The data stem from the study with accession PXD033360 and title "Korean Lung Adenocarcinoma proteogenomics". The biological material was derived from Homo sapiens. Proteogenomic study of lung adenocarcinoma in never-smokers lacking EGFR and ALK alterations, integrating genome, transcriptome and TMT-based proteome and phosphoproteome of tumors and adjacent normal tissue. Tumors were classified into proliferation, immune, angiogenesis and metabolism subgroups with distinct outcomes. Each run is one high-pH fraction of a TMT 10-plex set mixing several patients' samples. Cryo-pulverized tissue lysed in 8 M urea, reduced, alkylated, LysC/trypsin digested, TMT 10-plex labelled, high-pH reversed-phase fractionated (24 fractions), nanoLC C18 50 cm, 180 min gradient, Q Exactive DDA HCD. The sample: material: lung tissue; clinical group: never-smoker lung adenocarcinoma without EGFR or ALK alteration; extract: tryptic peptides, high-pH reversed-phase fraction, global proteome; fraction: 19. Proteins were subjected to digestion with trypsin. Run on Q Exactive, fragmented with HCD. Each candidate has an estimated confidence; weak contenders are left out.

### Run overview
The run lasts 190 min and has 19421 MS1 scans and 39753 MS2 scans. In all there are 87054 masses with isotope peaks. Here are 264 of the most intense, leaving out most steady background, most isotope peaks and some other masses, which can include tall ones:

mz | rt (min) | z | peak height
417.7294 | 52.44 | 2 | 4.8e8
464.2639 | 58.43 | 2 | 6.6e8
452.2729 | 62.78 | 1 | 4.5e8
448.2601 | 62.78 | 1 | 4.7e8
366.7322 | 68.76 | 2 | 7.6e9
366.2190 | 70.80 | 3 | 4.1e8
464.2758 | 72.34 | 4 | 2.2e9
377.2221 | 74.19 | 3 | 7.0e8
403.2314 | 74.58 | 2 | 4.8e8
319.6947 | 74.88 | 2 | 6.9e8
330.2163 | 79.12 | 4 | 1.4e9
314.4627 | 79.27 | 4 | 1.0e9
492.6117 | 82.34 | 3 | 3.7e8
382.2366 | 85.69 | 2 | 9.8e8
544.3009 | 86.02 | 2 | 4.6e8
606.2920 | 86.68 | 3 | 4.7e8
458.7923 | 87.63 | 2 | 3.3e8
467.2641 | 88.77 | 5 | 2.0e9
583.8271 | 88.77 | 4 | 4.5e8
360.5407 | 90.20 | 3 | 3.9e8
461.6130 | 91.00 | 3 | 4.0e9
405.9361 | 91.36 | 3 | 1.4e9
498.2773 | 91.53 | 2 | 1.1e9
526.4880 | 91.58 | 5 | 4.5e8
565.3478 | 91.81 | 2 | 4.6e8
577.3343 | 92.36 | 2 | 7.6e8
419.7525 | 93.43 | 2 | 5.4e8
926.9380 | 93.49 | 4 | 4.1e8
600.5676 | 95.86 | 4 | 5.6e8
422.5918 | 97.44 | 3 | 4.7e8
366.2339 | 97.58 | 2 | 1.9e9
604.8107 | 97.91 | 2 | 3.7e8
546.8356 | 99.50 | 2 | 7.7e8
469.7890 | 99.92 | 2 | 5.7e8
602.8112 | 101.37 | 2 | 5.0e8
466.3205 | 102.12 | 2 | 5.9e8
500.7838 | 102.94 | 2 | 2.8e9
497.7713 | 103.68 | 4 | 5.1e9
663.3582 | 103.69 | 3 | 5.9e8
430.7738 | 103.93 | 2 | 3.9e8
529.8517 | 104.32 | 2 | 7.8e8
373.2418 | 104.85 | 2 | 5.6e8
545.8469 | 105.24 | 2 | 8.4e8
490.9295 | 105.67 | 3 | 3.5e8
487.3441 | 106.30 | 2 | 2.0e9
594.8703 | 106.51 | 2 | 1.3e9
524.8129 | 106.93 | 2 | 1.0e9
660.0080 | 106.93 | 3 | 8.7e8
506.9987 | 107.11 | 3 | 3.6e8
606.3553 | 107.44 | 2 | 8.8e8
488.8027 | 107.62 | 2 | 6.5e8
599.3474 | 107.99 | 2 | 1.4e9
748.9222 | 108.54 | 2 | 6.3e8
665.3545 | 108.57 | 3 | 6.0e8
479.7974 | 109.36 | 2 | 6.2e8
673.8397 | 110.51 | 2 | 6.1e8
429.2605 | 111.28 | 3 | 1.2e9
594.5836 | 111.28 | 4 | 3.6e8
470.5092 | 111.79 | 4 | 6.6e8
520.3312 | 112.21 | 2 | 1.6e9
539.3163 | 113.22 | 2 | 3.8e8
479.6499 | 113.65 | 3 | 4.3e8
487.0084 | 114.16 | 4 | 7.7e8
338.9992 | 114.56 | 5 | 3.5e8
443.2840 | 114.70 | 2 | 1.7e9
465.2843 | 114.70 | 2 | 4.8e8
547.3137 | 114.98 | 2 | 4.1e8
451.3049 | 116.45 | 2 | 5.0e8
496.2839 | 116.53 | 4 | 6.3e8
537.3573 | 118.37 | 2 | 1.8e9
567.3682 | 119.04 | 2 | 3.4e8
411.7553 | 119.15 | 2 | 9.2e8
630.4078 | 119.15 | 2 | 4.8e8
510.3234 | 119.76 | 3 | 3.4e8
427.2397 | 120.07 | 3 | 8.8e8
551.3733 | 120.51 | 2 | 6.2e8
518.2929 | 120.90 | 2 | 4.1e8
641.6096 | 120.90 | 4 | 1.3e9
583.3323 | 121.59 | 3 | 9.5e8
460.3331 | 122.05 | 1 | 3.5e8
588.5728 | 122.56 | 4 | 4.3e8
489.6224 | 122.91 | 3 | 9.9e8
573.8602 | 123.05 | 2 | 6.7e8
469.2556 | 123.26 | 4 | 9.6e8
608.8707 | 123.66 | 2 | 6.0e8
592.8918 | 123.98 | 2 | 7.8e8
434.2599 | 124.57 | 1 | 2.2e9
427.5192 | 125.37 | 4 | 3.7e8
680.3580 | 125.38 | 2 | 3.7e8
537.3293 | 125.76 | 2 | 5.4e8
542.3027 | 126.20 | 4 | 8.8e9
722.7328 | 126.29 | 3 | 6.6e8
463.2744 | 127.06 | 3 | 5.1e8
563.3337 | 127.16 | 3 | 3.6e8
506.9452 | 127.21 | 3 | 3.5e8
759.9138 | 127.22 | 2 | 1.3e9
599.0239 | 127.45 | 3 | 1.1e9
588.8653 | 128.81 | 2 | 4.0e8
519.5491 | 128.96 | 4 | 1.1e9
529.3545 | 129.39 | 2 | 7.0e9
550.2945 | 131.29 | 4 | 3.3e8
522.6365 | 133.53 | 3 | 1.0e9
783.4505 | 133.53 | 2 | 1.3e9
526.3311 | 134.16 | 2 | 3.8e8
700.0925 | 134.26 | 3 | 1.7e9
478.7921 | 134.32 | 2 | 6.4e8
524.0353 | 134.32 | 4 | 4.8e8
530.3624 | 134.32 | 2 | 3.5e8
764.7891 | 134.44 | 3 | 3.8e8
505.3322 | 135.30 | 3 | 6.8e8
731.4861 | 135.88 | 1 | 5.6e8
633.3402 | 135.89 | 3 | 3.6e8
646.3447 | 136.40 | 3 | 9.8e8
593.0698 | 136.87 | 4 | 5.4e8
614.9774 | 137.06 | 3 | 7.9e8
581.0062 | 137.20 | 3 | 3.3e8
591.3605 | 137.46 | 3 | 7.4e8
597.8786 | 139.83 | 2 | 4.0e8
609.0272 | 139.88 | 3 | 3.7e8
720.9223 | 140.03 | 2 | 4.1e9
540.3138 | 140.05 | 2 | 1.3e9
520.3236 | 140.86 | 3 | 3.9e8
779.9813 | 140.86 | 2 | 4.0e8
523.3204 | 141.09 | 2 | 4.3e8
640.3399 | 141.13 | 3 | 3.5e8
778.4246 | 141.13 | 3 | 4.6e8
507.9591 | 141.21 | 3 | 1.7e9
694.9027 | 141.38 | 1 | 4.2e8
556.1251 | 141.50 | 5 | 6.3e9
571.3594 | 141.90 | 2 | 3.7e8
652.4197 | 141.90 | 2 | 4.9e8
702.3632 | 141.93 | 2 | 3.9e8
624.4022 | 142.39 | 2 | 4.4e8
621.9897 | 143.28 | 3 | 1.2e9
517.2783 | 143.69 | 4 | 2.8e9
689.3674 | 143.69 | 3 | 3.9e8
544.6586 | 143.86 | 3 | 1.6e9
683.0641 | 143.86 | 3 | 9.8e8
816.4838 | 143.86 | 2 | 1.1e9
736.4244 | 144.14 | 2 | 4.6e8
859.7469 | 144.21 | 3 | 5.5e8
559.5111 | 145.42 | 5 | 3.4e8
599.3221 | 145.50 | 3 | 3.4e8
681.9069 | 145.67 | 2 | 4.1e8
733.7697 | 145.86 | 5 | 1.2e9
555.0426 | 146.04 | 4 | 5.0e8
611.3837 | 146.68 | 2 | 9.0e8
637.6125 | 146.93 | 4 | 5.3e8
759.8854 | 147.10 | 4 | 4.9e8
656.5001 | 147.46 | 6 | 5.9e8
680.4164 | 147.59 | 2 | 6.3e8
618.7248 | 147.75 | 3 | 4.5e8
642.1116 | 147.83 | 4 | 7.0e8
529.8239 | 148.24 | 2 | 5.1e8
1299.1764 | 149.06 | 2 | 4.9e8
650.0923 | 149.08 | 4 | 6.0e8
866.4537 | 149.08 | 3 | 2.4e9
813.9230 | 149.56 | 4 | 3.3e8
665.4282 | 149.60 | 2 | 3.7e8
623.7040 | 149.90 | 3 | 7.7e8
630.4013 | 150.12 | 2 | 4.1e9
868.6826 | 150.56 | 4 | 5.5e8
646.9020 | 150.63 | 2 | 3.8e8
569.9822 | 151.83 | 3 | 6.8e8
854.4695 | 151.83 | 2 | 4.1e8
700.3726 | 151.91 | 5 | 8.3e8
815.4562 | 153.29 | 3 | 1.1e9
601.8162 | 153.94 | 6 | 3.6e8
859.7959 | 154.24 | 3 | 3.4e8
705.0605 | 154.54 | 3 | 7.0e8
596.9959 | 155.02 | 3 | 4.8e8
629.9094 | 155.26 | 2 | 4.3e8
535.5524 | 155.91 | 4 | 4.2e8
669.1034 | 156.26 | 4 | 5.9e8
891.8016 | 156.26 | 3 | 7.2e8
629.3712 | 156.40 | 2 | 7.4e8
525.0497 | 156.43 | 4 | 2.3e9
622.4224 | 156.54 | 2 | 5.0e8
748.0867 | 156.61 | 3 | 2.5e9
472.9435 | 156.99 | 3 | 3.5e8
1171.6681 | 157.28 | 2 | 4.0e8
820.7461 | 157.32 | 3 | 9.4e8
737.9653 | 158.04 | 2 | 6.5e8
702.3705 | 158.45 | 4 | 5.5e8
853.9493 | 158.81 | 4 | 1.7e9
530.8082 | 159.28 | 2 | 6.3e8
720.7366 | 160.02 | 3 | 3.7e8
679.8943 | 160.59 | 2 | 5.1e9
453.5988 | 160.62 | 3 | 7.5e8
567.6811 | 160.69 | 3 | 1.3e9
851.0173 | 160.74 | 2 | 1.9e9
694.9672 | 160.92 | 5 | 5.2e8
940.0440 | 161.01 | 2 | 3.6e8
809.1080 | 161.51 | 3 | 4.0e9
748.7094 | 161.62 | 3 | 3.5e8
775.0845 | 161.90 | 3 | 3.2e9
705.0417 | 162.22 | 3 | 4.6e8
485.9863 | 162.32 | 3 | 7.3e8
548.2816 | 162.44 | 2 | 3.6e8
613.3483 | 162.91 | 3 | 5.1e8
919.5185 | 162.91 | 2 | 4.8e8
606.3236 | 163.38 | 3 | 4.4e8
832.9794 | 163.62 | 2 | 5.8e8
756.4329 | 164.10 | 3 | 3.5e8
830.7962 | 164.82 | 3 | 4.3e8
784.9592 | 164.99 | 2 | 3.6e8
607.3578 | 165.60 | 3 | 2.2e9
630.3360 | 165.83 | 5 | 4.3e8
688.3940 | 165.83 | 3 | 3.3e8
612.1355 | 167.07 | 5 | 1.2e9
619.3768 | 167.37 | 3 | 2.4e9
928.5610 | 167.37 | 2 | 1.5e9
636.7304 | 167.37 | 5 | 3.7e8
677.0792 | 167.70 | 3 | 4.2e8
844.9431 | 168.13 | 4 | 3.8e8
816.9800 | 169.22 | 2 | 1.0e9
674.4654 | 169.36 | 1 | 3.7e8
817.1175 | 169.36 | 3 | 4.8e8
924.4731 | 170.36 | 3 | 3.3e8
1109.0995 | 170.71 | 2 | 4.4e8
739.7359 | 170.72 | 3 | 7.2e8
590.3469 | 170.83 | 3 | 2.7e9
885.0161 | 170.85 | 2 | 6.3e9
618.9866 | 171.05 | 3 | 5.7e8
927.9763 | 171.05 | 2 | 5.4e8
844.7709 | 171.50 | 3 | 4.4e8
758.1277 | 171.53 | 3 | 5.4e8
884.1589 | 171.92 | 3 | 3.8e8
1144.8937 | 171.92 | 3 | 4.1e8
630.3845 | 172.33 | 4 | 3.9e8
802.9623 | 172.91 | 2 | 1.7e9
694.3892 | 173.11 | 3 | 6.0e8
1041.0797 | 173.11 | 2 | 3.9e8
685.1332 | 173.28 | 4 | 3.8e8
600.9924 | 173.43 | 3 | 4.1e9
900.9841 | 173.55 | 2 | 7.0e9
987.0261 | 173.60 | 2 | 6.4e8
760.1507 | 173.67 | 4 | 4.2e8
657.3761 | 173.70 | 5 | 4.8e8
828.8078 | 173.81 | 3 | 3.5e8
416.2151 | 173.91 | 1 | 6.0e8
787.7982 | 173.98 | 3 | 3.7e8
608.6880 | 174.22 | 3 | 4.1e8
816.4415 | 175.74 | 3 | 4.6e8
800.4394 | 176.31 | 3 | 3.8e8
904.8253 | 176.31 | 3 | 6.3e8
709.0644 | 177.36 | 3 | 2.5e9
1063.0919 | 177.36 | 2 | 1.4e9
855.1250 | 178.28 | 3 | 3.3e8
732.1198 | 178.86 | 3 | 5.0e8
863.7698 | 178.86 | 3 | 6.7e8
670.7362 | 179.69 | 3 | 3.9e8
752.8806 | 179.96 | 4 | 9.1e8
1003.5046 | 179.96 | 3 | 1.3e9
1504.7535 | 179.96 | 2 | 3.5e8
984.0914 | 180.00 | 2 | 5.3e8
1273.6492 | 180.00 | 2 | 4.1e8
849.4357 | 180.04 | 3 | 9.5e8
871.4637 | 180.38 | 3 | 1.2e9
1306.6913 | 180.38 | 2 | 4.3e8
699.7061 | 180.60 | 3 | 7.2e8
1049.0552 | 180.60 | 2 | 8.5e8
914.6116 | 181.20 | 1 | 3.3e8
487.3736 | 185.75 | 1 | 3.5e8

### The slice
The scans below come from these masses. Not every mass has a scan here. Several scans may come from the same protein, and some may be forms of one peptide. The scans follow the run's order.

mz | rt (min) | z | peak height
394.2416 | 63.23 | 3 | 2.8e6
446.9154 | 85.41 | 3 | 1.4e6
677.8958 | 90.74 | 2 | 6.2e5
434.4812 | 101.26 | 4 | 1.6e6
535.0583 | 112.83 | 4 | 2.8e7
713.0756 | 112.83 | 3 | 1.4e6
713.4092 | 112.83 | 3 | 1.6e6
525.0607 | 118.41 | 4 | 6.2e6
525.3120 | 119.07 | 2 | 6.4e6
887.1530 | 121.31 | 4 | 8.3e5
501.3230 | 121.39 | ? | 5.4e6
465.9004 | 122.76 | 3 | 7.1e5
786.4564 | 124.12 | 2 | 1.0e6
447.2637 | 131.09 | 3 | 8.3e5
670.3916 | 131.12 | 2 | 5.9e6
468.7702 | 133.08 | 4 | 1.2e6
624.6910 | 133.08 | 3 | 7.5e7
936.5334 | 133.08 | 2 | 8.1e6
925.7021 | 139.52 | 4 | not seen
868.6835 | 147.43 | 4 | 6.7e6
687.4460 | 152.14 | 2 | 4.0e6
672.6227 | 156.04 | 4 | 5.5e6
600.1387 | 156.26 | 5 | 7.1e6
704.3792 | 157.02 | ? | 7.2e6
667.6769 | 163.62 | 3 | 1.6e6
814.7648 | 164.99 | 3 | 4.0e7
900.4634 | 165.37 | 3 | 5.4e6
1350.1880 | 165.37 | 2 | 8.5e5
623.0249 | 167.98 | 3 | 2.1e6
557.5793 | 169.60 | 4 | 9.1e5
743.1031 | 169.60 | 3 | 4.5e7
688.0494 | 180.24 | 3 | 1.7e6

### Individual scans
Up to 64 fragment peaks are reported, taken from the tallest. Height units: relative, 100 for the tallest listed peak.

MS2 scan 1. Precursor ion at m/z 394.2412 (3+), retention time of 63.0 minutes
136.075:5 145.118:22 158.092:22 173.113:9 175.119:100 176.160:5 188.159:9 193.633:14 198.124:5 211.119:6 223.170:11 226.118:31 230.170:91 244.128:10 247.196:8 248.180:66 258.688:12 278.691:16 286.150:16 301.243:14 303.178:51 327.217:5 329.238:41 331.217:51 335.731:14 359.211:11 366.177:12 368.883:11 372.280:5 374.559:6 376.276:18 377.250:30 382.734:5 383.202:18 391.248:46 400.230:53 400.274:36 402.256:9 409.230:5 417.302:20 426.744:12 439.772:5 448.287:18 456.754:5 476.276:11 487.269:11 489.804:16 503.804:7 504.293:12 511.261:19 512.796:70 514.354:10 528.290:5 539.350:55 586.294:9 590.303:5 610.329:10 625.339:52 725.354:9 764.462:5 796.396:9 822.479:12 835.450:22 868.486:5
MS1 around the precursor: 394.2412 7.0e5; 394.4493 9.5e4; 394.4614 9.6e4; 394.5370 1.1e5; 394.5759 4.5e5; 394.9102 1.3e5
Matched peaks: 175.119 y1, 230.170 cleaved tag, 539.350 b3-NH3, 400.230 y3, 625.339 y5, 303.178 y2, 391.248 b5²⁺, 329.238 b1, 400.274 b2, 226.118 internal PQ, 835.450 y7-NH3, 158.092 y1-NH3, 511.261 y4-NH3, 383.202 y3-NH3, 278.691 b3²⁺, 286.150 y2-NH3, 301.243 a1, 426.744 y7²⁺, 503.804 b7²⁺, 198.124 internal PQ-CO, 528.290 y4, 372.280 a2, 764.462 b5-NH3, 327.217 b4²⁺, 439.772 b6²⁺, 382.734 b5-NH3²⁺
Putative peptide: [TMT6plex]-VARPQPQR, 0.99

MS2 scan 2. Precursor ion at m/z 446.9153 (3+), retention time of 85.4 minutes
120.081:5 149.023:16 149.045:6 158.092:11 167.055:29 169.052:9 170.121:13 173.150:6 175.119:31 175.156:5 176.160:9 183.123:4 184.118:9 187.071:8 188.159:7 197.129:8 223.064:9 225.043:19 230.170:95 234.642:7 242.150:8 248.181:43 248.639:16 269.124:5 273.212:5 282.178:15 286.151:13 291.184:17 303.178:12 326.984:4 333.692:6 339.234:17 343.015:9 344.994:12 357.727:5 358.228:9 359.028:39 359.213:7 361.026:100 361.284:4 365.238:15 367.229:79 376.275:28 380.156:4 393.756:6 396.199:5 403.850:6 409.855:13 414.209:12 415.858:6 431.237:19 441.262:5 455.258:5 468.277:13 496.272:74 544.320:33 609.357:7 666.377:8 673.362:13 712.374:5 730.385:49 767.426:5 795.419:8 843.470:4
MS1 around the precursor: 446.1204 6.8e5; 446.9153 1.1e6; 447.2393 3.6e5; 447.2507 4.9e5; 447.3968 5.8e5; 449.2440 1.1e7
Matched peaks: 230.170 cleaved tag, 367.229 b1, 496.272 b2, 730.385 y6, 544.320 y4, 175.119 y1, 431.237 y3, 339.234 a1, 248.639 b2²⁺, 673.362 y5, 468.277 a2, 286.151 y2-NH3, 303.178 y2, 414.209 y3-NH3, 158.092 y1-NH3, 184.118 b1²⁺, 795.419 b5, 187.071 internal GE, 666.377 b4, 242.150 internal LQ, 609.357 b3, 333.692 b4²⁺, 712.374 y6-H2O, 767.426 a5, 843.470 y7
Putative peptide: [TMT6plex]-HEIGELQQR, 0.99

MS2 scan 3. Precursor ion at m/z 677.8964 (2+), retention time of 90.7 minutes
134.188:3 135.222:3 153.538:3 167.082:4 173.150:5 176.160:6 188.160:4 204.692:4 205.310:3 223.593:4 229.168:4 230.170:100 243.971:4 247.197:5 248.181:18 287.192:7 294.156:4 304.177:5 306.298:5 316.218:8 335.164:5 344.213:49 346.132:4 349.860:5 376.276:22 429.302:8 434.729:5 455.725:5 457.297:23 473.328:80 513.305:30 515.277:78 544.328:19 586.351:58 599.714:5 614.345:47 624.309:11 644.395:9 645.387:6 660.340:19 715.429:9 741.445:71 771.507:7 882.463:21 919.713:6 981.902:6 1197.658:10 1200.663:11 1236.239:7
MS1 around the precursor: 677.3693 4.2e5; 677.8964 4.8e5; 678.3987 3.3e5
Matched peaks: 230.170 cleaved tag, 473.328 y2, 515.277 b3, 741.445 y5, 586.351 a4, 614.345 b4, 376.276 y1, 882.463 b7, 644.395 y4, 287.192 b1
Putative peptide: [TMT6plex]-GNNVPGNPK[TMT6plex], 0.99

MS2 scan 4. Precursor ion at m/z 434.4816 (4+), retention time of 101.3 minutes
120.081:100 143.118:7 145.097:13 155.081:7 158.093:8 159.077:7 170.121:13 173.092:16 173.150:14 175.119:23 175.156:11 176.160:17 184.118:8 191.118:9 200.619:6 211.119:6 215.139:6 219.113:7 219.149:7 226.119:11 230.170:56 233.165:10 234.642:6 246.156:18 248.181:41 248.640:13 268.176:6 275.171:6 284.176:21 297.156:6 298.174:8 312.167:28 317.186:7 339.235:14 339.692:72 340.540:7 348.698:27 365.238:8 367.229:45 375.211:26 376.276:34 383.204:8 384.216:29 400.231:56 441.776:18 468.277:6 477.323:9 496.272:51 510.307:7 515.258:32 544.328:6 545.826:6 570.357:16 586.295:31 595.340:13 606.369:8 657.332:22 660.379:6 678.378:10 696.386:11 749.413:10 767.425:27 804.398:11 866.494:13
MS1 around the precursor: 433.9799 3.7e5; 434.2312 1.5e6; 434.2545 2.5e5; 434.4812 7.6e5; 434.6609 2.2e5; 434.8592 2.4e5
Matched peaks: 120.081 immonium F, 339.692 b4-H2O²⁺, 400.231 y4-CH4SO, 230.170 cleaved tag, 496.272 b2, 367.229 b1, 515.258 y5-CH4SO, 586.295 y6-CH4SO, 384.216 b5²⁺, 767.425 b5, 348.698 b4²⁺, 375.211 b5-H2O²⁺, 175.119 y1, 657.332 y7-CH4SO, 246.156 y2, 173.092 internal TA, 339.235 a1, 248.640 b2²⁺, 595.340 b3, 866.494 b6, 145.097 internal TA-CO, 696.386 b4, 804.398 y8-CH4SO, 749.413 b5-H2O, 678.378 b4-H2O, 191.118 internal FA-CO, 298.174 b3²⁺, 184.118 b1²⁺, 158.093 y1-NH3, 155.081 internal TA-H2O, 219.113 internal FA, 468.277 a2
Putative peptide: [TMT6plex]-HEVTAVFAADAM[Oxidation]AR as its M+1 isotope, 0.90

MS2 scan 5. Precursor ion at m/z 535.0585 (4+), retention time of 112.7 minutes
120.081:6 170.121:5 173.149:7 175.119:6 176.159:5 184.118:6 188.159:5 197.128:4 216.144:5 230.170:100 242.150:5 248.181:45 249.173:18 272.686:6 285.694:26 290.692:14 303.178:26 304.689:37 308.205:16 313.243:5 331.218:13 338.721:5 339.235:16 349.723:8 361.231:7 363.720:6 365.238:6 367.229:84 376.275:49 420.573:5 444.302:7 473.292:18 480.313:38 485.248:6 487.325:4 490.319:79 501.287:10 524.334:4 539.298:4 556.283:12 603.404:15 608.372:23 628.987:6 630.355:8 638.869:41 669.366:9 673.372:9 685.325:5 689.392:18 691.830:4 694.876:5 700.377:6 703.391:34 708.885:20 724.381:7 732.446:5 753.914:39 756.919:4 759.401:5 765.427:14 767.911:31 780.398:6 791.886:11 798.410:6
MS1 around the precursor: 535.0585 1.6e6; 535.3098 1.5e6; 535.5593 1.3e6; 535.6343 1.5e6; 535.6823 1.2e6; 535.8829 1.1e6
Matched peaks: 230.170 cleaved tag, 367.229 b1, 490.319 y2, 376.275 y1, 638.869 b9²⁺, 480.313 b2, 304.689 b3²⁺, 703.391 b10²⁺, 767.911 b11²⁺, 608.372 b3, 708.885 y10²⁺, 473.292 y2-NH3, 339.235 a1, 603.404 y3, 765.427 y11²⁺, 673.372 y9²⁺, 630.355 b9-NH3²⁺, 361.231 b4²⁺, 184.118 b1²⁺, 485.248 internal VRND, 700.377 y10-NH3²⁺, 242.150 internal LQ, 694.876 b10-NH3²⁺, 732.446 y4, 759.401 b11-NH3²⁺, 524.334 b7²⁺, 756.919 y11-NH3²⁺
Putative peptide: [TMT6plex]-HLQLAVRNDEELNK[TMT6plex], 0.99

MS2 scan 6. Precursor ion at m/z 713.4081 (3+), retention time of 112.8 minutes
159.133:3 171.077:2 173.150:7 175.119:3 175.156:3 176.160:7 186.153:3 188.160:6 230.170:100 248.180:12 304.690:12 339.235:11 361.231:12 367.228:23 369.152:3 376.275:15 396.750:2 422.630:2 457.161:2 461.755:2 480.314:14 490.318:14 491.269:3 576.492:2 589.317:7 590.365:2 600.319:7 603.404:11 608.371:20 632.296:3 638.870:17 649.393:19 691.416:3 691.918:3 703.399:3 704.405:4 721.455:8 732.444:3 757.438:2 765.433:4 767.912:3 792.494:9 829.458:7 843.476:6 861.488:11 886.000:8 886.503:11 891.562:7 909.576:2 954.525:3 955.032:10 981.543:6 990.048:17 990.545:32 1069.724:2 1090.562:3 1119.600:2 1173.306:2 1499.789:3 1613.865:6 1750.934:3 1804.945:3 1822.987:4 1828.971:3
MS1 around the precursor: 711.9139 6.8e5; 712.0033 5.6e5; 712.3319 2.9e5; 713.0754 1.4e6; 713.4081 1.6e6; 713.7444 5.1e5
Matched peaks: 230.170 cleaved tag, 367.228 b1, 608.371 b3, 638.870 b9²⁺, 376.275 y1, 490.318 y2, 480.314 b2, 361.231 b4²⁺, 304.690 b3²⁺, 861.488 y5, 339.235 a1, 603.404 y3, 886.503 y13²⁺ iso1, 792.494 b5, 721.455 b4, 886.000 y13²⁺, 891.562 b6, 829.458 y12²⁺, 843.476 y5-H2O, 765.433 y11²⁺, 732.444 y4, 1090.562 y7, 767.912 b11²⁺, 703.399 b10²⁺, 396.750 b5²⁺, 590.365 b3-H2O
Putative peptide: [TMT6plex]-HLQLAVRNDEELNK[TMT6plex] as its M+1 isotope, 0.99

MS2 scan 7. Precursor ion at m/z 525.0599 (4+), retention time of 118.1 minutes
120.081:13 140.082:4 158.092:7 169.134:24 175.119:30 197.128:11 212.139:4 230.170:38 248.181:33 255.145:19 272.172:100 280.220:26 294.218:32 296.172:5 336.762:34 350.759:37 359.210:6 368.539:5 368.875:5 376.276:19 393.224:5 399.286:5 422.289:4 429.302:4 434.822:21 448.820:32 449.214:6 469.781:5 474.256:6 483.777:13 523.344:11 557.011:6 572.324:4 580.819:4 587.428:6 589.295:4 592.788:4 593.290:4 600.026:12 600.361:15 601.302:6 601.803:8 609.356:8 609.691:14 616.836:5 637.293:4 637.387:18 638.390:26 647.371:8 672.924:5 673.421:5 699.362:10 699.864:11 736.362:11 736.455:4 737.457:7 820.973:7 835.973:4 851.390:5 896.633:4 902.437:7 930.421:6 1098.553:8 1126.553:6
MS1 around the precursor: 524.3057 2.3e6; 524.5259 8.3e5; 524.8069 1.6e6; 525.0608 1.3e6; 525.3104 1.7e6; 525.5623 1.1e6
Matched peaks: 272.172 y2, 230.170 cleaved tag, 350.759 b2²⁺, 448.820 b4²⁺, 294.218 b1²⁺, 175.119 y1, 169.134 internal PV-CO, 255.145 y2-NH3, 609.691 b12³⁺ iso1, 120.081 immonium F, 699.864 y12²⁺ iso1, 736.362 y6, 197.128 internal PV, 699.362 y12²⁺, 601.803 y10²⁺ iso1, 609.356 b12³⁺, 158.092 y1-NH3, 587.428 b1, 601.302 y10²⁺, 399.286 b3²⁺, 673.421 b8-NH3²⁺ iso1, 672.924 b8-NH3²⁺, 851.390 y7, 589.295 y5, 593.290 y10-NH3²⁺ iso1, 896.633 b4, 592.788 y10-NH3²⁺
Putative peptide: [TMT6plex]-K[TMT6plex]IPVPPRDFTSEPR, 0.99

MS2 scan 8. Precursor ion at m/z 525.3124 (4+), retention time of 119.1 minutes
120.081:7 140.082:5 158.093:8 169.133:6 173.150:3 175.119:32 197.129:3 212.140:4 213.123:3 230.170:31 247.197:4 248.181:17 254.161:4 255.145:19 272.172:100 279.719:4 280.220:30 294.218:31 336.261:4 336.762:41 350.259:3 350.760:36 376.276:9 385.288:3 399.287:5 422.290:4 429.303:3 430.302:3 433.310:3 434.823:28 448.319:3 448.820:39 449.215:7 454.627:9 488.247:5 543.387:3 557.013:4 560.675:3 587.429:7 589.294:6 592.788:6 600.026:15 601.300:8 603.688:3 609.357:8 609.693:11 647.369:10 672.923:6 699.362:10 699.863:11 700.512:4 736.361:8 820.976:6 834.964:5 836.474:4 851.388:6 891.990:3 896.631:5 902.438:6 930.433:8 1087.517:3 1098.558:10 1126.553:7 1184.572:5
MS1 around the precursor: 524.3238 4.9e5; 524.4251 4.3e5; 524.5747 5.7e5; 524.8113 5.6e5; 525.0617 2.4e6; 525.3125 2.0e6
Matched peaks: 272.172 y2, 448.820 b4²⁺, 350.760 b2²⁺, 175.119 y1, 294.218 b1²⁺, 230.170 cleaved tag, 255.145 y2-NH3, 609.693 b12³⁺ iso1, 699.863 y12²⁺ iso1, 699.362 y12²⁺, 454.627 b8³⁺, 736.361 y6, 609.357 b12³⁺, 158.093 y1-NH3, 601.300 y10²⁺, 587.429 b1, 120.081 immonium F, 672.923 b8-NH3²⁺, 589.294 y5, 851.388 y7, 169.133 internal PV-CO, 592.788 y10-NH3²⁺, 488.247 y4, 399.287 b3²⁺, 896.631 b4, 1184.572 y10-NH3, 700.512 b2, 254.161 y2-H2O, 1087.517 y9-NH3, 197.129 internal PV
Putative peptide: [TMT6plex]-K[TMT6plex]IPVPPRDFTSEPR as its M+1 isotope, 0.99

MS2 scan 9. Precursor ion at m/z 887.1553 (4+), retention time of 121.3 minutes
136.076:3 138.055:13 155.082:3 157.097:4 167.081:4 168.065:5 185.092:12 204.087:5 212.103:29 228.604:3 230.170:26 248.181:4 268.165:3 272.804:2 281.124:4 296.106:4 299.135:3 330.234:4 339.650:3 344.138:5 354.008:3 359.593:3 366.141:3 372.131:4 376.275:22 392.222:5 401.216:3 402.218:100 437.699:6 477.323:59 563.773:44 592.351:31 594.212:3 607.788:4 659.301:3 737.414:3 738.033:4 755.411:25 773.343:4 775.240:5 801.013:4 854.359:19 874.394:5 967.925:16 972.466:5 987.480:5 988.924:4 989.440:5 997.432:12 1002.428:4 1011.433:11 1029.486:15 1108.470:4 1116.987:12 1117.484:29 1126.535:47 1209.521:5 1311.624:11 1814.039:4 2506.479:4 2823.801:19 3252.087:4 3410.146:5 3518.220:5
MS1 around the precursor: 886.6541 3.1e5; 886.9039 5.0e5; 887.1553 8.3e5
Matched peaks: 402.218 b2, 477.323 y2, 1126.535 y8, 563.773 y8²⁺, 592.351 y3, 1117.484 b17²⁺ iso1, 212.103 internal PN, 230.170 cleaved tag, 755.411 y4, 376.275 y1, 854.359 b12²⁺, 967.925 b14²⁺, 1029.486 y7, 185.092 internal SP, 1116.987 b17²⁺, 1011.433 b15²⁺, 987.480 b7, 874.394 b6, 972.466 y6, 1002.428 b15-H2O²⁺, 281.124 internal NSP-H2O, 1108.470 b17-NH3²⁺, 372.131 internal PC[Carbamidomethyl]N, 157.097 internal SP-CO, 167.081 internal SP-H2O, 773.343 b5, 659.301 b4, 155.082 internal PG, 136.076 immonium Y, 299.135 internal NSP
Putative peptide: [TMT6plex]-GDPC[Carbamidomethyl]NTIC[Carbamidomethyl]C[Carbamidomethyl]REDLNSPNPSPGGC[Carbamidomethyl]YDTK[TMT6plex] as its M+3 isotope, 0.90 / [TMT6plex]-GDPC[Carbamidomethyl]NTIC[Carbamidomethyl]C[Carbamidomethyl]REDLNSPN[Deamidated]PSPGGC[Carbamidomethyl]YDTK[TMT6plex] as its M+2 isotope, 0.10
The extra dalton could be deamidation or an isotope peak.

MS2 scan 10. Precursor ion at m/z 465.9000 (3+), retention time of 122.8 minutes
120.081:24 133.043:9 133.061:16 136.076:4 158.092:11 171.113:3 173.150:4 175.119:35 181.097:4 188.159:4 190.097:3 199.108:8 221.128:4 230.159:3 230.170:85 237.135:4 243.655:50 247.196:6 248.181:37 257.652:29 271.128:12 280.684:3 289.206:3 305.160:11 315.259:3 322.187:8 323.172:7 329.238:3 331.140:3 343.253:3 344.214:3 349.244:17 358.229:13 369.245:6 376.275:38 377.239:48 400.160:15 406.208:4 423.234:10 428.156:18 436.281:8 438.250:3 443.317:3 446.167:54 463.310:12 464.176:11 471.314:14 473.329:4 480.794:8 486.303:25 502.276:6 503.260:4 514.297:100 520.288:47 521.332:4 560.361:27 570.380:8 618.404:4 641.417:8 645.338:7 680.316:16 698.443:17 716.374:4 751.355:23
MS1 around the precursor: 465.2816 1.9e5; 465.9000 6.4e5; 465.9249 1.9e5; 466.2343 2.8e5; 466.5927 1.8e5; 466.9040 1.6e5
Matched peaks: 514.297 b2, 230.170 cleaved tag, 377.239 b1, 520.288 y4, 175.119 y1, 257.652 b2²⁺, 486.303 a2, 120.081 immonium F, 751.355 y6, 349.244 a1, 680.316 y5, 305.160 y2-NH3, 158.092 y1-NH3, 423.234 y3, 133.043 immonium C(cam), 322.187 y2, 199.108 internal PT, 323.172 b3²⁺, 645.338 b3, 502.276 y4-H2O, 406.208 y3-NH3, 716.374 b4, 503.260 y4-NH3, 181.097 internal PT-H2O, 171.113 internal PT-CO
Putative peptide: [TMT6plex]-FHMAC[Carbamidomethyl]PTFR, 0.99

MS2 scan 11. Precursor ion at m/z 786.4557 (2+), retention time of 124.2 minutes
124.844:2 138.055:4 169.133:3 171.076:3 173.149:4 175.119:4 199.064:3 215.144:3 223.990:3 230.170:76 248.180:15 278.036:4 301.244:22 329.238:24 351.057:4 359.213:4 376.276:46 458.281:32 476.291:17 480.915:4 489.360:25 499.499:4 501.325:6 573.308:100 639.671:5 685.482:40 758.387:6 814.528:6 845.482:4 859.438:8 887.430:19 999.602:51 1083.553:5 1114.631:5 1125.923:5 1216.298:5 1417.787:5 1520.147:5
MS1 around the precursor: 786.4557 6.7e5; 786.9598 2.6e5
Matched peaks: 573.308 b3, 230.170 cleaved tag, 999.602 y7, 376.276 y1, 685.482 y4, 458.281 b2, 489.360 y2, 329.238 b1, 301.244 a1, 887.430 b6, 859.438 a6, 758.387 b5, 814.528 y5, 1083.553 b8, 1114.631 y8
Putative peptide: [TMT6plex]-VEN[Deamidated]GQEPVIK[TMT6plex], 0.99

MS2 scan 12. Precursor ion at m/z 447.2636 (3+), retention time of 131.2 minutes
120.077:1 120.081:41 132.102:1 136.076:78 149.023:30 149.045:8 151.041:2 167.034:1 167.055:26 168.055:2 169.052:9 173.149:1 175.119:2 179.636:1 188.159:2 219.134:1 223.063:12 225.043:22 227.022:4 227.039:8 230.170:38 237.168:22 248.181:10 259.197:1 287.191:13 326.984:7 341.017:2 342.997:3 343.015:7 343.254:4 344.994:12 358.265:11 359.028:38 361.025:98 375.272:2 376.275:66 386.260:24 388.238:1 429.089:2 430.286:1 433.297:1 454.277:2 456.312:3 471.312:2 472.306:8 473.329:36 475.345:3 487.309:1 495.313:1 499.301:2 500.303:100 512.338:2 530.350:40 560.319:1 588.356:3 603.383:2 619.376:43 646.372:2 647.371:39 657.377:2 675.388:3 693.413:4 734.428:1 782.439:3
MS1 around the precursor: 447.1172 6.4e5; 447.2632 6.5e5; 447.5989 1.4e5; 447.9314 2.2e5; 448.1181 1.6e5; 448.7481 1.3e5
Matched peaks: 500.303 b3, 136.076 immonium Y, 376.275 y1, 619.376 a4, 120.081 immonium F, 530.350 y3, 647.371 b4, 230.170 cleaved tag, 473.329 y2, 386.260 b2, 237.168 y2²⁺, 287.191 b1, 358.265 a2, 472.306 a3, 693.413 y4, 512.338 y3-H2O, 259.197 a1
Putative peptide: [TMT6plex]-GVNFYGPK[TMT6plex], 0.99

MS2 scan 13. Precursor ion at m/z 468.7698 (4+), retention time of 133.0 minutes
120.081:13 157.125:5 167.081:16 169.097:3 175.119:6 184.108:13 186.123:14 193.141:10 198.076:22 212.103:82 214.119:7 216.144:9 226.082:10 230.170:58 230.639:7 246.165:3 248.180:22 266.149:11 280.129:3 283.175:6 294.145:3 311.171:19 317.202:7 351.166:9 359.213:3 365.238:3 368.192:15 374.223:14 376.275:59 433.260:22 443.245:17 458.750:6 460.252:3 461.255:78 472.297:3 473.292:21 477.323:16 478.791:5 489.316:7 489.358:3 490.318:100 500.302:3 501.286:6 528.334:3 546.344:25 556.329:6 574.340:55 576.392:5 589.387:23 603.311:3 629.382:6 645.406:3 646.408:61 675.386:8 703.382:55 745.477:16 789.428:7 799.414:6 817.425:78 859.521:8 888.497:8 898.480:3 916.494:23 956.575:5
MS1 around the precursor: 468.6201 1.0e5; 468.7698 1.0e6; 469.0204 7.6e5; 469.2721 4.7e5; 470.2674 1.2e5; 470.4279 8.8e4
Matched peaks: 490.318 y2, 212.103 internal PN, 817.425 b6, 461.255 b3, 646.408 y4, 376.275 y1, 230.170 cleaved tag, 703.382 b5, 574.340 b4, 546.344 a4, 916.494 b7, 589.387 y3, 433.260 a3, 473.292 y2-NH3, 311.171 internal NVP, 443.245 b3-H2O, 745.477 y5, 368.192 internal PNVG, 186.123 internal NV-CO, 374.223 b2, 184.108 internal PN-CO, 859.521 y6, 888.497 a7, 675.386 a5, 789.428 a6, 214.119 internal NV, 317.202 b1, 629.382 y4-NH3, 799.414 b6-H2O, 556.329 b4-H2O, 956.575 y7, 478.791 y7²⁺, 898.480 b7-H2O
Putative peptide: [TMT6plex]-SGSLENVPNVGVNK[TMT6plex], 0.99

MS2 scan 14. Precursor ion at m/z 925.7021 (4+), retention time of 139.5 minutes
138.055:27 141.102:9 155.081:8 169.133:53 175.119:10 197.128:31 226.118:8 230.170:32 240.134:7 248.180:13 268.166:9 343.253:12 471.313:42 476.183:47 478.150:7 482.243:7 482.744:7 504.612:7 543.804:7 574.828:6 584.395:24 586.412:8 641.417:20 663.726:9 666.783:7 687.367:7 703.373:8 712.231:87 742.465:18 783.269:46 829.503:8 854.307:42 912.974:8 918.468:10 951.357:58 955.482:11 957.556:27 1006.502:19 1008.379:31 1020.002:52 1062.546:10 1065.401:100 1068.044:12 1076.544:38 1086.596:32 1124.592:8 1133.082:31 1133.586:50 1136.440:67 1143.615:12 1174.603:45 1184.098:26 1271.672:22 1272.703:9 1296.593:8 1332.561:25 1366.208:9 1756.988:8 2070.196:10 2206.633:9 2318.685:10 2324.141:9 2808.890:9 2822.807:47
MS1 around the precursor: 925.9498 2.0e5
Matched peaks: 1065.401 y10, 712.231 y5, 1136.440 y11, 951.357 y8, 169.133 internal PV-CO, 1020.002 b18²⁺, 1133.586 b20²⁺ iso1, 476.183 y8²⁺, 783.269 y6, 1174.603 b21-H2O²⁺, 854.307 y7, 471.313 b2, 1076.544 b19²⁺, 230.170 cleaved tag, 1086.596 b8, 197.128 internal PV, 1133.082 b20²⁺, 1008.379 y9, 957.556 b7, 1332.561 y13, 584.395 b3, 1271.672 b10, 641.417 b4, 742.465 b5, 1143.615 b9, 343.253 b1, 955.482 b17²⁺, 175.119 y1, 268.166 internal PVA, 155.081 internal GP, 829.503 b6, 226.118 internal GPA, 478.150 y3-NH3, 240.134 internal PAA, 666.783 y13²⁺
Putative peptide: [TMT6plex]-LQLGTSQEGQGQTASHGELLTPVAGGPAAGC[Carbamidomethyl]C[Carbamidomethyl]C[Carbamidomethyl]R as its M+2 isotope, 0.99

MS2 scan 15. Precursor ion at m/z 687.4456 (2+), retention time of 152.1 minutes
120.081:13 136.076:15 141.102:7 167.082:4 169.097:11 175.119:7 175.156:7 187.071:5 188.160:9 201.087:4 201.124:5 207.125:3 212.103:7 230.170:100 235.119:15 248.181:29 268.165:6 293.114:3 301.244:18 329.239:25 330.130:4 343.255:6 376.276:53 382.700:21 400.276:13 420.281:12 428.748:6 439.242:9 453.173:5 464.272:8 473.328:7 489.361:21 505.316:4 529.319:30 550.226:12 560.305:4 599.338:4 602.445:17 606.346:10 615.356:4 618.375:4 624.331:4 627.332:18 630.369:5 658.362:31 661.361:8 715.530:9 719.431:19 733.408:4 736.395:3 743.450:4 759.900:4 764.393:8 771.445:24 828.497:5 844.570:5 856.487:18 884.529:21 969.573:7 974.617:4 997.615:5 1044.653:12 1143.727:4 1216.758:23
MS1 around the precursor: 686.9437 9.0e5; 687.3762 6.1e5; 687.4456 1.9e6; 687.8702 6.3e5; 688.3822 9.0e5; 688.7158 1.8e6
Matched peaks: 230.170 cleaved tag, 376.276 y1, 658.362 b4, 529.319 b3, 329.239 b1, 771.445 b5, 884.529 b6, 489.361 y2, 301.244 a1, 602.445 y3, 400.276 b2, 1044.653 y7, 715.530 y4, 630.369 a4, 997.615 b7, 844.570 y5, 330.130 internal AEE, 743.450 a5
Putative peptide: [TMT6plex]-VAEEILIK[TMT6plex] as its M+1 isotope, 0.99

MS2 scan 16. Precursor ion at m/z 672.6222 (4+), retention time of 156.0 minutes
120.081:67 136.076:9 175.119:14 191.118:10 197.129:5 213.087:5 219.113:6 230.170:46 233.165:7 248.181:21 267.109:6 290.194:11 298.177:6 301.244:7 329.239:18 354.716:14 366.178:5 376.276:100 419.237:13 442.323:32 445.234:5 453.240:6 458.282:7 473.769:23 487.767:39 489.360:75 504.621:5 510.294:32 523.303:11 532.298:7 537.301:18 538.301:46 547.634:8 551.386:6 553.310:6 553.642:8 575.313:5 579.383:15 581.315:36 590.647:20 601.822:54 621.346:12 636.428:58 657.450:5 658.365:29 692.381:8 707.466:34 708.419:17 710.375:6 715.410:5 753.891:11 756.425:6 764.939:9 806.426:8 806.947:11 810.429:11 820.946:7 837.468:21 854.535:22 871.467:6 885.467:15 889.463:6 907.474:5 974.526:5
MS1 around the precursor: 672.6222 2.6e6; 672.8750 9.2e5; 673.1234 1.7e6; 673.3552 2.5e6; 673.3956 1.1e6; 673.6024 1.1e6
Matched peaks: 376.276 y1, 489.360 y2, 120.081 immonium F, 636.428 y3, 601.822 b8²⁺, 230.170 cleaved tag, 487.767 b6²⁺, 707.466 y4, 442.323 b2, 658.365 b9²⁺, 854.535 y5, 837.468 b5, 329.239 b1, 537.301 b7²⁺, 708.419 b4, 579.383 b3, 354.716 b4²⁺, 419.237 b5²⁺, 290.194 b3²⁺, 191.118 internal FA-CO, 301.244 a1, 219.113 internal FA, 551.386 a3, 267.109 internal HE, 974.526 b6, 366.178 internal EHV
Putative peptide: [TMT6plex]-VLHEEHVELLM[Oxidation]EEFAFLK[TMT6plex], 0.90

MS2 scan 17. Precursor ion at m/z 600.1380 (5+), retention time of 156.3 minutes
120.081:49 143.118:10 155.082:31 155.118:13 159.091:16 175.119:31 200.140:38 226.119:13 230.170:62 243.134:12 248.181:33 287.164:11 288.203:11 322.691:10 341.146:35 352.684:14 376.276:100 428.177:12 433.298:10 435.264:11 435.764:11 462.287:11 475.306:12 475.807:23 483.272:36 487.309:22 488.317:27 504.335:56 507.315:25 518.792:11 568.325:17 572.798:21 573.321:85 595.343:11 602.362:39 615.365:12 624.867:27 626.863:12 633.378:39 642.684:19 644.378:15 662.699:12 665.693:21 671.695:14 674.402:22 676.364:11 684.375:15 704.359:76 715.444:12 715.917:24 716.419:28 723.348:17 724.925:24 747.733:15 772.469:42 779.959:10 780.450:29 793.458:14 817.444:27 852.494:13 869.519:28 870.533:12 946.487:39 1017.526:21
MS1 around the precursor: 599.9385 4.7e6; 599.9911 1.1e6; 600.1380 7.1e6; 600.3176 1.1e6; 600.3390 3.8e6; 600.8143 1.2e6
Matched peaks: 230.170 cleaved tag, 772.469 y7, 602.362 y5, 483.272 b6²⁺, 341.146 internal PGAD, 175.119 y1, 716.419 b11-NH3²⁺, 869.519 y8, 624.867 b9²⁺, 488.317 y4, 724.925 b11²⁺, 715.917 b11-H2O²⁺, 674.402 b10²⁺, 642.684 b16³⁺, 568.325 b8²⁺, 793.458 b12²⁺, 671.695 b17³⁺, 852.494 y8-NH3, 226.119 internal PGA, 715.444 y6, 428.177 internal PGADS, 518.792 b7²⁺, 435.764 y8²⁺ iso1, 435.264 y8²⁺, 595.343 b3, 288.203 y2
Putative peptide: [TMT6plex]-HLDRVDAVLVTHPGADSLPGLNSLLR as its M+2 isotope, 0.99

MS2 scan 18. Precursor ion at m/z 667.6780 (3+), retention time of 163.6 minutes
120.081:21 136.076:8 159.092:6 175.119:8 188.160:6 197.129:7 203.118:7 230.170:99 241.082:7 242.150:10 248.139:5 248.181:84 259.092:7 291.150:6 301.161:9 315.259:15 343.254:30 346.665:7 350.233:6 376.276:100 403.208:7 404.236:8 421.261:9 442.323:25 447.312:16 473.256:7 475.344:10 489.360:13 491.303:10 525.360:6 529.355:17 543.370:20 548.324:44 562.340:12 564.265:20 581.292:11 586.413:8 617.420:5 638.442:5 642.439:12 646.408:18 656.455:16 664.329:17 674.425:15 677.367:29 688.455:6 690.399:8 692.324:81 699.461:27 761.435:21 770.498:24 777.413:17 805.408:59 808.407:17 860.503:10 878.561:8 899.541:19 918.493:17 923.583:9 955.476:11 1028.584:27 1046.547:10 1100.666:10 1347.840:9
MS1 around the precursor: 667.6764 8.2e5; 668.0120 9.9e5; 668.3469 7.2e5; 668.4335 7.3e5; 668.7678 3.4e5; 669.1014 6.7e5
Matched peaks: 376.276 y1, 230.170 cleaved tag, 692.324 b4, 805.408 b5, 548.324 y3, 677.367 y4, 120.081 immonium F, 564.265 b3, 664.329 a4, 918.493 b6, 808.407 y5, 777.413 a5, 955.476 y6, 491.303 y2, 1046.547 b7, 404.236 b2
Putative peptide: [TMT6plex]-SSC[Carbamidomethyl]QIIQFMEGDK[TMT6plex], 0.99

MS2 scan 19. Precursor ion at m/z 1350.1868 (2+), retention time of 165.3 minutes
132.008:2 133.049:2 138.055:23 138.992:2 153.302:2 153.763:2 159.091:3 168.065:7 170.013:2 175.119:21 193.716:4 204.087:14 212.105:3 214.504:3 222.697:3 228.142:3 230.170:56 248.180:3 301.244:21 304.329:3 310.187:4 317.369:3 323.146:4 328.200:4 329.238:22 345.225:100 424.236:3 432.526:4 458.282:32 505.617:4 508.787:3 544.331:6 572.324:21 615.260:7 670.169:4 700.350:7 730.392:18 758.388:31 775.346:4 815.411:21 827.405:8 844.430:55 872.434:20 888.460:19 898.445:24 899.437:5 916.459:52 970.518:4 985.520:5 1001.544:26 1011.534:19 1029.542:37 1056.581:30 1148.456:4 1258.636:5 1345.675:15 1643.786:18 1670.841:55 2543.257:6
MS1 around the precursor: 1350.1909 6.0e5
Matched peaks: 345.225 y3, 230.170 cleaved tag, 1670.841 y15, 844.430 y7, 916.459 b7, 1029.542 b8, 458.282 b2, 758.388 b5, 1056.581 y9, 1001.544 a8, 898.445 b7-H2O, 329.238 b1, 301.244 a1, 815.411 b6, 572.324 b3, 175.119 y1, 888.460 a7, 1011.534 b8-H2O, 1643.786 b14, 730.392 a5, 1345.675 y12, 827.405 y7-NH3, 615.260 internal PVESSD, 544.331 a3, 899.437 b7-NH3, 1258.636 y11, 328.200 y3-NH3, 159.091 immonium W
Putative peptide: [TMT6plex]-VENGEGTIPVESSDIVPTWDGIR, 0.99

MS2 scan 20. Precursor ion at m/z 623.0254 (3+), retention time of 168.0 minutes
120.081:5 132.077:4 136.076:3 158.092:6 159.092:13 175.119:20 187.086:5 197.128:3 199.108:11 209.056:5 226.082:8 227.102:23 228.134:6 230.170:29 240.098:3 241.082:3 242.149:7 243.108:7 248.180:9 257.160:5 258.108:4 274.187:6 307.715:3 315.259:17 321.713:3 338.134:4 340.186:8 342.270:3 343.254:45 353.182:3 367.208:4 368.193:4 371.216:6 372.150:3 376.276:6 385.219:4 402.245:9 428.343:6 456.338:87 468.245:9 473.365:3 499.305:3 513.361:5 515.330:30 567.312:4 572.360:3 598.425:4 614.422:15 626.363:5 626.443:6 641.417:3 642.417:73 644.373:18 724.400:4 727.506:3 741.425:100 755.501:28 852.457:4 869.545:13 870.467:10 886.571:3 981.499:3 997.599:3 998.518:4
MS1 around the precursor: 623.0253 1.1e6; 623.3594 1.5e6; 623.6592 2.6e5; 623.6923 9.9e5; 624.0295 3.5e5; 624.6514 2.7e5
Matched peaks: 741.425 y6, 456.338 b2, 642.417 b3, 343.254 b1, 515.330 y4, 230.170 cleaved tag, 755.501 b4, 227.102 internal EP, 175.119 y1, 644.373 y5, 315.259 a1, 614.422 a3, 159.092 immonium W, 869.545 b5, 199.108 internal EP-CO, 870.467 y7, 468.245 internal PEIQ, 402.245 y3, 340.186 internal PEI, 243.108 internal NQ, 242.149 internal IQ, 274.187 y2, 371.216 y6²⁺, 428.343 a2, 158.092 y1-NH3, 228.134 internal LN, 257.160 y2-NH3, 626.363 y5-H2O, 385.219 y3-NH3, 724.400 y6-NH3, 567.312 internal PEIQV, 258.108 internal QE, 998.518 y8, 852.457 y7-H2O, 727.506 a4, 240.098 internal QE-H2O, 997.599 b6, 981.499 y8-NH3, 372.150 internal NQE
Putative peptide: [TMT6plex]-ILWLNQEPEIQVR, 0.99

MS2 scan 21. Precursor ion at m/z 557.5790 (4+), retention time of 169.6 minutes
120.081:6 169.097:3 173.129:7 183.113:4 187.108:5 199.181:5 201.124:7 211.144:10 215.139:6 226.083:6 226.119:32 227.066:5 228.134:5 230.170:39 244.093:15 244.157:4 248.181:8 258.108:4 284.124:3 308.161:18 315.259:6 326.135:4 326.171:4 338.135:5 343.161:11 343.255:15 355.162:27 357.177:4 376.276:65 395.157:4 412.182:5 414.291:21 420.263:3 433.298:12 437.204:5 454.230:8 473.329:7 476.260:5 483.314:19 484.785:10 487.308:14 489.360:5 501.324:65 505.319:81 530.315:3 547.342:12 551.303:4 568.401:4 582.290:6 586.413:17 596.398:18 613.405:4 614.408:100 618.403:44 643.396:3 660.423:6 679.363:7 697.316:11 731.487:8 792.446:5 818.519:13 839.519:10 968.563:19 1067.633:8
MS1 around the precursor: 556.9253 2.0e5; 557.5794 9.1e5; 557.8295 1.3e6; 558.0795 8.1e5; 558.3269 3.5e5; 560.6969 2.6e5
Matched peaks: 614.408 b4, 505.319 y2, 501.324 b3, 376.276 y1, 618.403 y3, 230.170 cleaved tag, 226.119 internal PQ, 355.162 internal PQE, 414.291 b2, 483.314 b3-H2O, 968.563 b7, 596.398 b4-H2O, 586.413 a4, 343.255 b1, 244.093 internal QD, 487.308 y2-H2O, 818.519 y5, 343.161 internal VQD, 697.316 internal PQEVQD, 839.519 b6, 211.144 internal LP, 454.230 internal PQEV, 731.487 y4, 1067.633 b8, 201.124 internal SL, 473.329 a3, 173.129 internal SL-CO, 315.259 a1, 582.290 internal PQEVQ, 228.134 internal VQ, 187.108 internal VS, 244.157 y2-H2O²⁺, 183.113 internal SL-H2O, 357.177 internal QEV, 258.108 internal QE, 169.097 internal VS-H2O
Putative peptide: [TMT6plex]-IASLPQEVQDVSLLEK[TMT6plex], 0.99

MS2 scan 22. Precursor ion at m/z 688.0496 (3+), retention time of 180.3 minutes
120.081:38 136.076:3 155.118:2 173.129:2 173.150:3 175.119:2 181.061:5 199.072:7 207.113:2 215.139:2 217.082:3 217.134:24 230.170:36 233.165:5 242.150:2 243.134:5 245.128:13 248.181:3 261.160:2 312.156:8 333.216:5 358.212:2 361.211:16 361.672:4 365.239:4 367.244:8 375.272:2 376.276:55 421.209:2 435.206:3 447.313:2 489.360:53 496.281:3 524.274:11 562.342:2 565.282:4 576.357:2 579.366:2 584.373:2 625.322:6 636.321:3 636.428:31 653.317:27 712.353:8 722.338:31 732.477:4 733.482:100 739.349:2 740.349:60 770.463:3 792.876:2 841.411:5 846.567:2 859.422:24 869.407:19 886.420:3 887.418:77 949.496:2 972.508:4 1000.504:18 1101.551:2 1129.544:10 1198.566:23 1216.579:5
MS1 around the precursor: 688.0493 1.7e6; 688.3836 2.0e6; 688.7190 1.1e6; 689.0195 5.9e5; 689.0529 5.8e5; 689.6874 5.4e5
Matched peaks: 733.482 y4, 887.418 b5, 740.349 b4, 376.276 y1, 489.360 y2, 120.081 immonium F, 230.170 cleaved tag, 722.338 b4-H2O, 636.428 y3, 653.317 b3, 217.134 internal PF-CO, 859.422 a5, 1198.566 b8-H2O, 869.407 b5-H2O, 1000.504 b6, 361.211 b1, 245.128 internal PF, 524.274 b2, 1129.544 b7, 367.244 y4²⁺, 712.353 a4, 199.072 internal ES-H2O, 625.322 a3, 243.134 internal IE, 1216.579 b8, 333.216 a1, 233.165 internal FI-CO, 972.508 a6, 136.076 immonium Y, 496.281 a2, 217.082 internal ES, 261.160 internal FI, 358.212 internal LPF, 215.139 internal IE-CO, 846.567 y5, 1101.551 a7, 579.366 y8-H2O²⁺
Putative peptide: [TMT6plex]-MYESFIESLPFLK[TMT6plex], 0.99

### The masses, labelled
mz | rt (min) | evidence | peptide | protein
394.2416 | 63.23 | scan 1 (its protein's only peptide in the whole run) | [TMT6plex]-VARPQPQR | RTL1 (rests on one peptide)
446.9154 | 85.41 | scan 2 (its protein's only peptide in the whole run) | [TMT6plex]-HEIGELQQR | TMF1 (rests on one peptide)
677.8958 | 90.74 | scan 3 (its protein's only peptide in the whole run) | [TMT6plex]-GNNVPGNPK[TMT6plex] | INO80 (rests on one peptide)
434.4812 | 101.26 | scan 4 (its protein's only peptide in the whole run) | [TMT6plex]-HEVTAVFAADAM[Oxidation]AR as its M+1 isotope | ILVBL (rests on one peptide)
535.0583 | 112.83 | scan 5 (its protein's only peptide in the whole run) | [TMT6plex]-HLQLAVRNDEELNK[TMT6plex] | H2AC21 (rests on one peptide)
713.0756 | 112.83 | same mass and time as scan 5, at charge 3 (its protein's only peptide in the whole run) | [TMT6plex]-HLQLAVRNDEELNK[TMT6plex] | H2AC21 (rests on one peptide)
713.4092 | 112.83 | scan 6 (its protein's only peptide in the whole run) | [TMT6plex]-HLQLAVRNDEELNK[TMT6plex] as its M+1 isotope | H2AC21 (rests on one peptide)
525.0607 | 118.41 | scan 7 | [TMT6plex]-K[TMT6plex]IPVPPRDFTSEPR | EIF2S3B (or a close relative)
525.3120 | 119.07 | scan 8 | [TMT6plex]-K[TMT6plex]IPVPPRDFTSEPR as its M+1 isotope | EIF2S3B (or a close relative)
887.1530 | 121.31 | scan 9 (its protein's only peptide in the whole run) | [TMT6plex]-GDPC[Carbamidomethyl]NTIC[Carbamidomethyl]C[Carbamidomethyl]REDLNSPNPSPGGC[Carbamidomethyl]YDTK[TMT6plex] as its M+3 isotope | PLBD1 (rests on one peptide)
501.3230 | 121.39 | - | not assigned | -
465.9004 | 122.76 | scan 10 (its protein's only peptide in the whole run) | [TMT6plex]-FHMAC[Carbamidomethyl]PTFR | FBXO3 (rests on one peptide)
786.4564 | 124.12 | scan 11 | [TMT6plex]-VEN[Deamidated]GQEPVIK[TMT6plex] | ADAR
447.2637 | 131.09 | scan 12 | [TMT6plex]-GVNFYGPK[TMT6plex] | DCAF8
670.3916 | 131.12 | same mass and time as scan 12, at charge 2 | [TMT6plex]-GVNFYGPK[TMT6plex] | DCAF8
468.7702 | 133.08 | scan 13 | [TMT6plex]-SGSLENVPNVGVNK[TMT6plex] | BLVRA
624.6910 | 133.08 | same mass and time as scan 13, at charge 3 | [TMT6plex]-SGSLENVPNVGVNK[TMT6plex] | BLVRA
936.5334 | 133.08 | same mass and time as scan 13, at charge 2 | [TMT6plex]-SGSLENVPNVGVNK[TMT6plex] | BLVRA
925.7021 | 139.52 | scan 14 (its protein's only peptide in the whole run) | [TMT6plex]-LQLGTSQEGQGQTASHGELLTPVAGGPAAGC[Carbamidomethyl]C[Carbamidomethyl]C[Carbamidomethyl]R as its M+2 isotope | CAMK1 (rests on one peptide)
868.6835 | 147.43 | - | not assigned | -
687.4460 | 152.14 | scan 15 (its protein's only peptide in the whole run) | [TMT6plex]-VAEEILIK[TMT6plex] as its M+1 isotope | RTL1 (rests on one peptide)
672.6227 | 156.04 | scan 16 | [TMT6plex]-VLHEEHVELLM[Oxidation]EEFAFLK[TMT6plex] | BLVRA
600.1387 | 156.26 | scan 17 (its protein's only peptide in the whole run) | [TMT6plex]-HLDRVDAVLVTHPGADSLPGLNSLLR as its M+2 isotope | MAP1S (rests on one peptide)
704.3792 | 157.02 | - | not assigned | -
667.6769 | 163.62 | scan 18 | [TMT6plex]-SSC[Carbamidomethyl]QIIQFMEGDK[TMT6plex] | DCAF8
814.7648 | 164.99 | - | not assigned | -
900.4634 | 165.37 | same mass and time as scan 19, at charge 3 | [TMT6plex]-VENGEGTIPVESSDIVPTWDGIR | ADAR
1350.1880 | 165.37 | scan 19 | [TMT6plex]-VENGEGTIPVESSDIVPTWDGIR | ADAR
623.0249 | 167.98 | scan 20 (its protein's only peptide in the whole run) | [TMT6plex]-ILWLNQEPEIQVR | FAM120B (rests on one peptide)
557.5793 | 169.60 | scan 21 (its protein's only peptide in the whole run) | [TMT6plex]-IASLPQEVQDVSLLEK[TMT6plex] | RPRD1B (rests on one peptide)
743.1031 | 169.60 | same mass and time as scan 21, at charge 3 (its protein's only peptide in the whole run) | [TMT6plex]-IASLPQEVQDVSLLEK[TMT6plex] | RPRD1B (rests on one peptide)
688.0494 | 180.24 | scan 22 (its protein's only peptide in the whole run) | [TMT6plex]-MYESFIESLPFLK[TMT6plex] | PRKAR2B (rests on one peptide)

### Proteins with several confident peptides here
- Scans 1 and 15: 2 peptides of Retrotransposon-like protein 1 (RTL1, A6NKG5). These scans cover residues 186-193 and 1115-1122 of its 1358 residues.
- Scans 11 and 19: 2 peptides of Double-stranded RNA-specific adenosine deaminase (ADAR, P55265). These scans cover residues 409-418 and 1004-1026 of its 1226 residues.
- Scans 12 and 18: 2 peptides of DDB1- and CUL4-associated factor 8 (DCAF8, Q5TAQ9). These scans cover residues 439-446 and 465-477 of its 597 residues.
- Scans 13 and 16: 2 peptides of Biliverdin reductase A (BLVRA, P53004). These scans cover residues 120-137 and 235-248 of its 296 residues.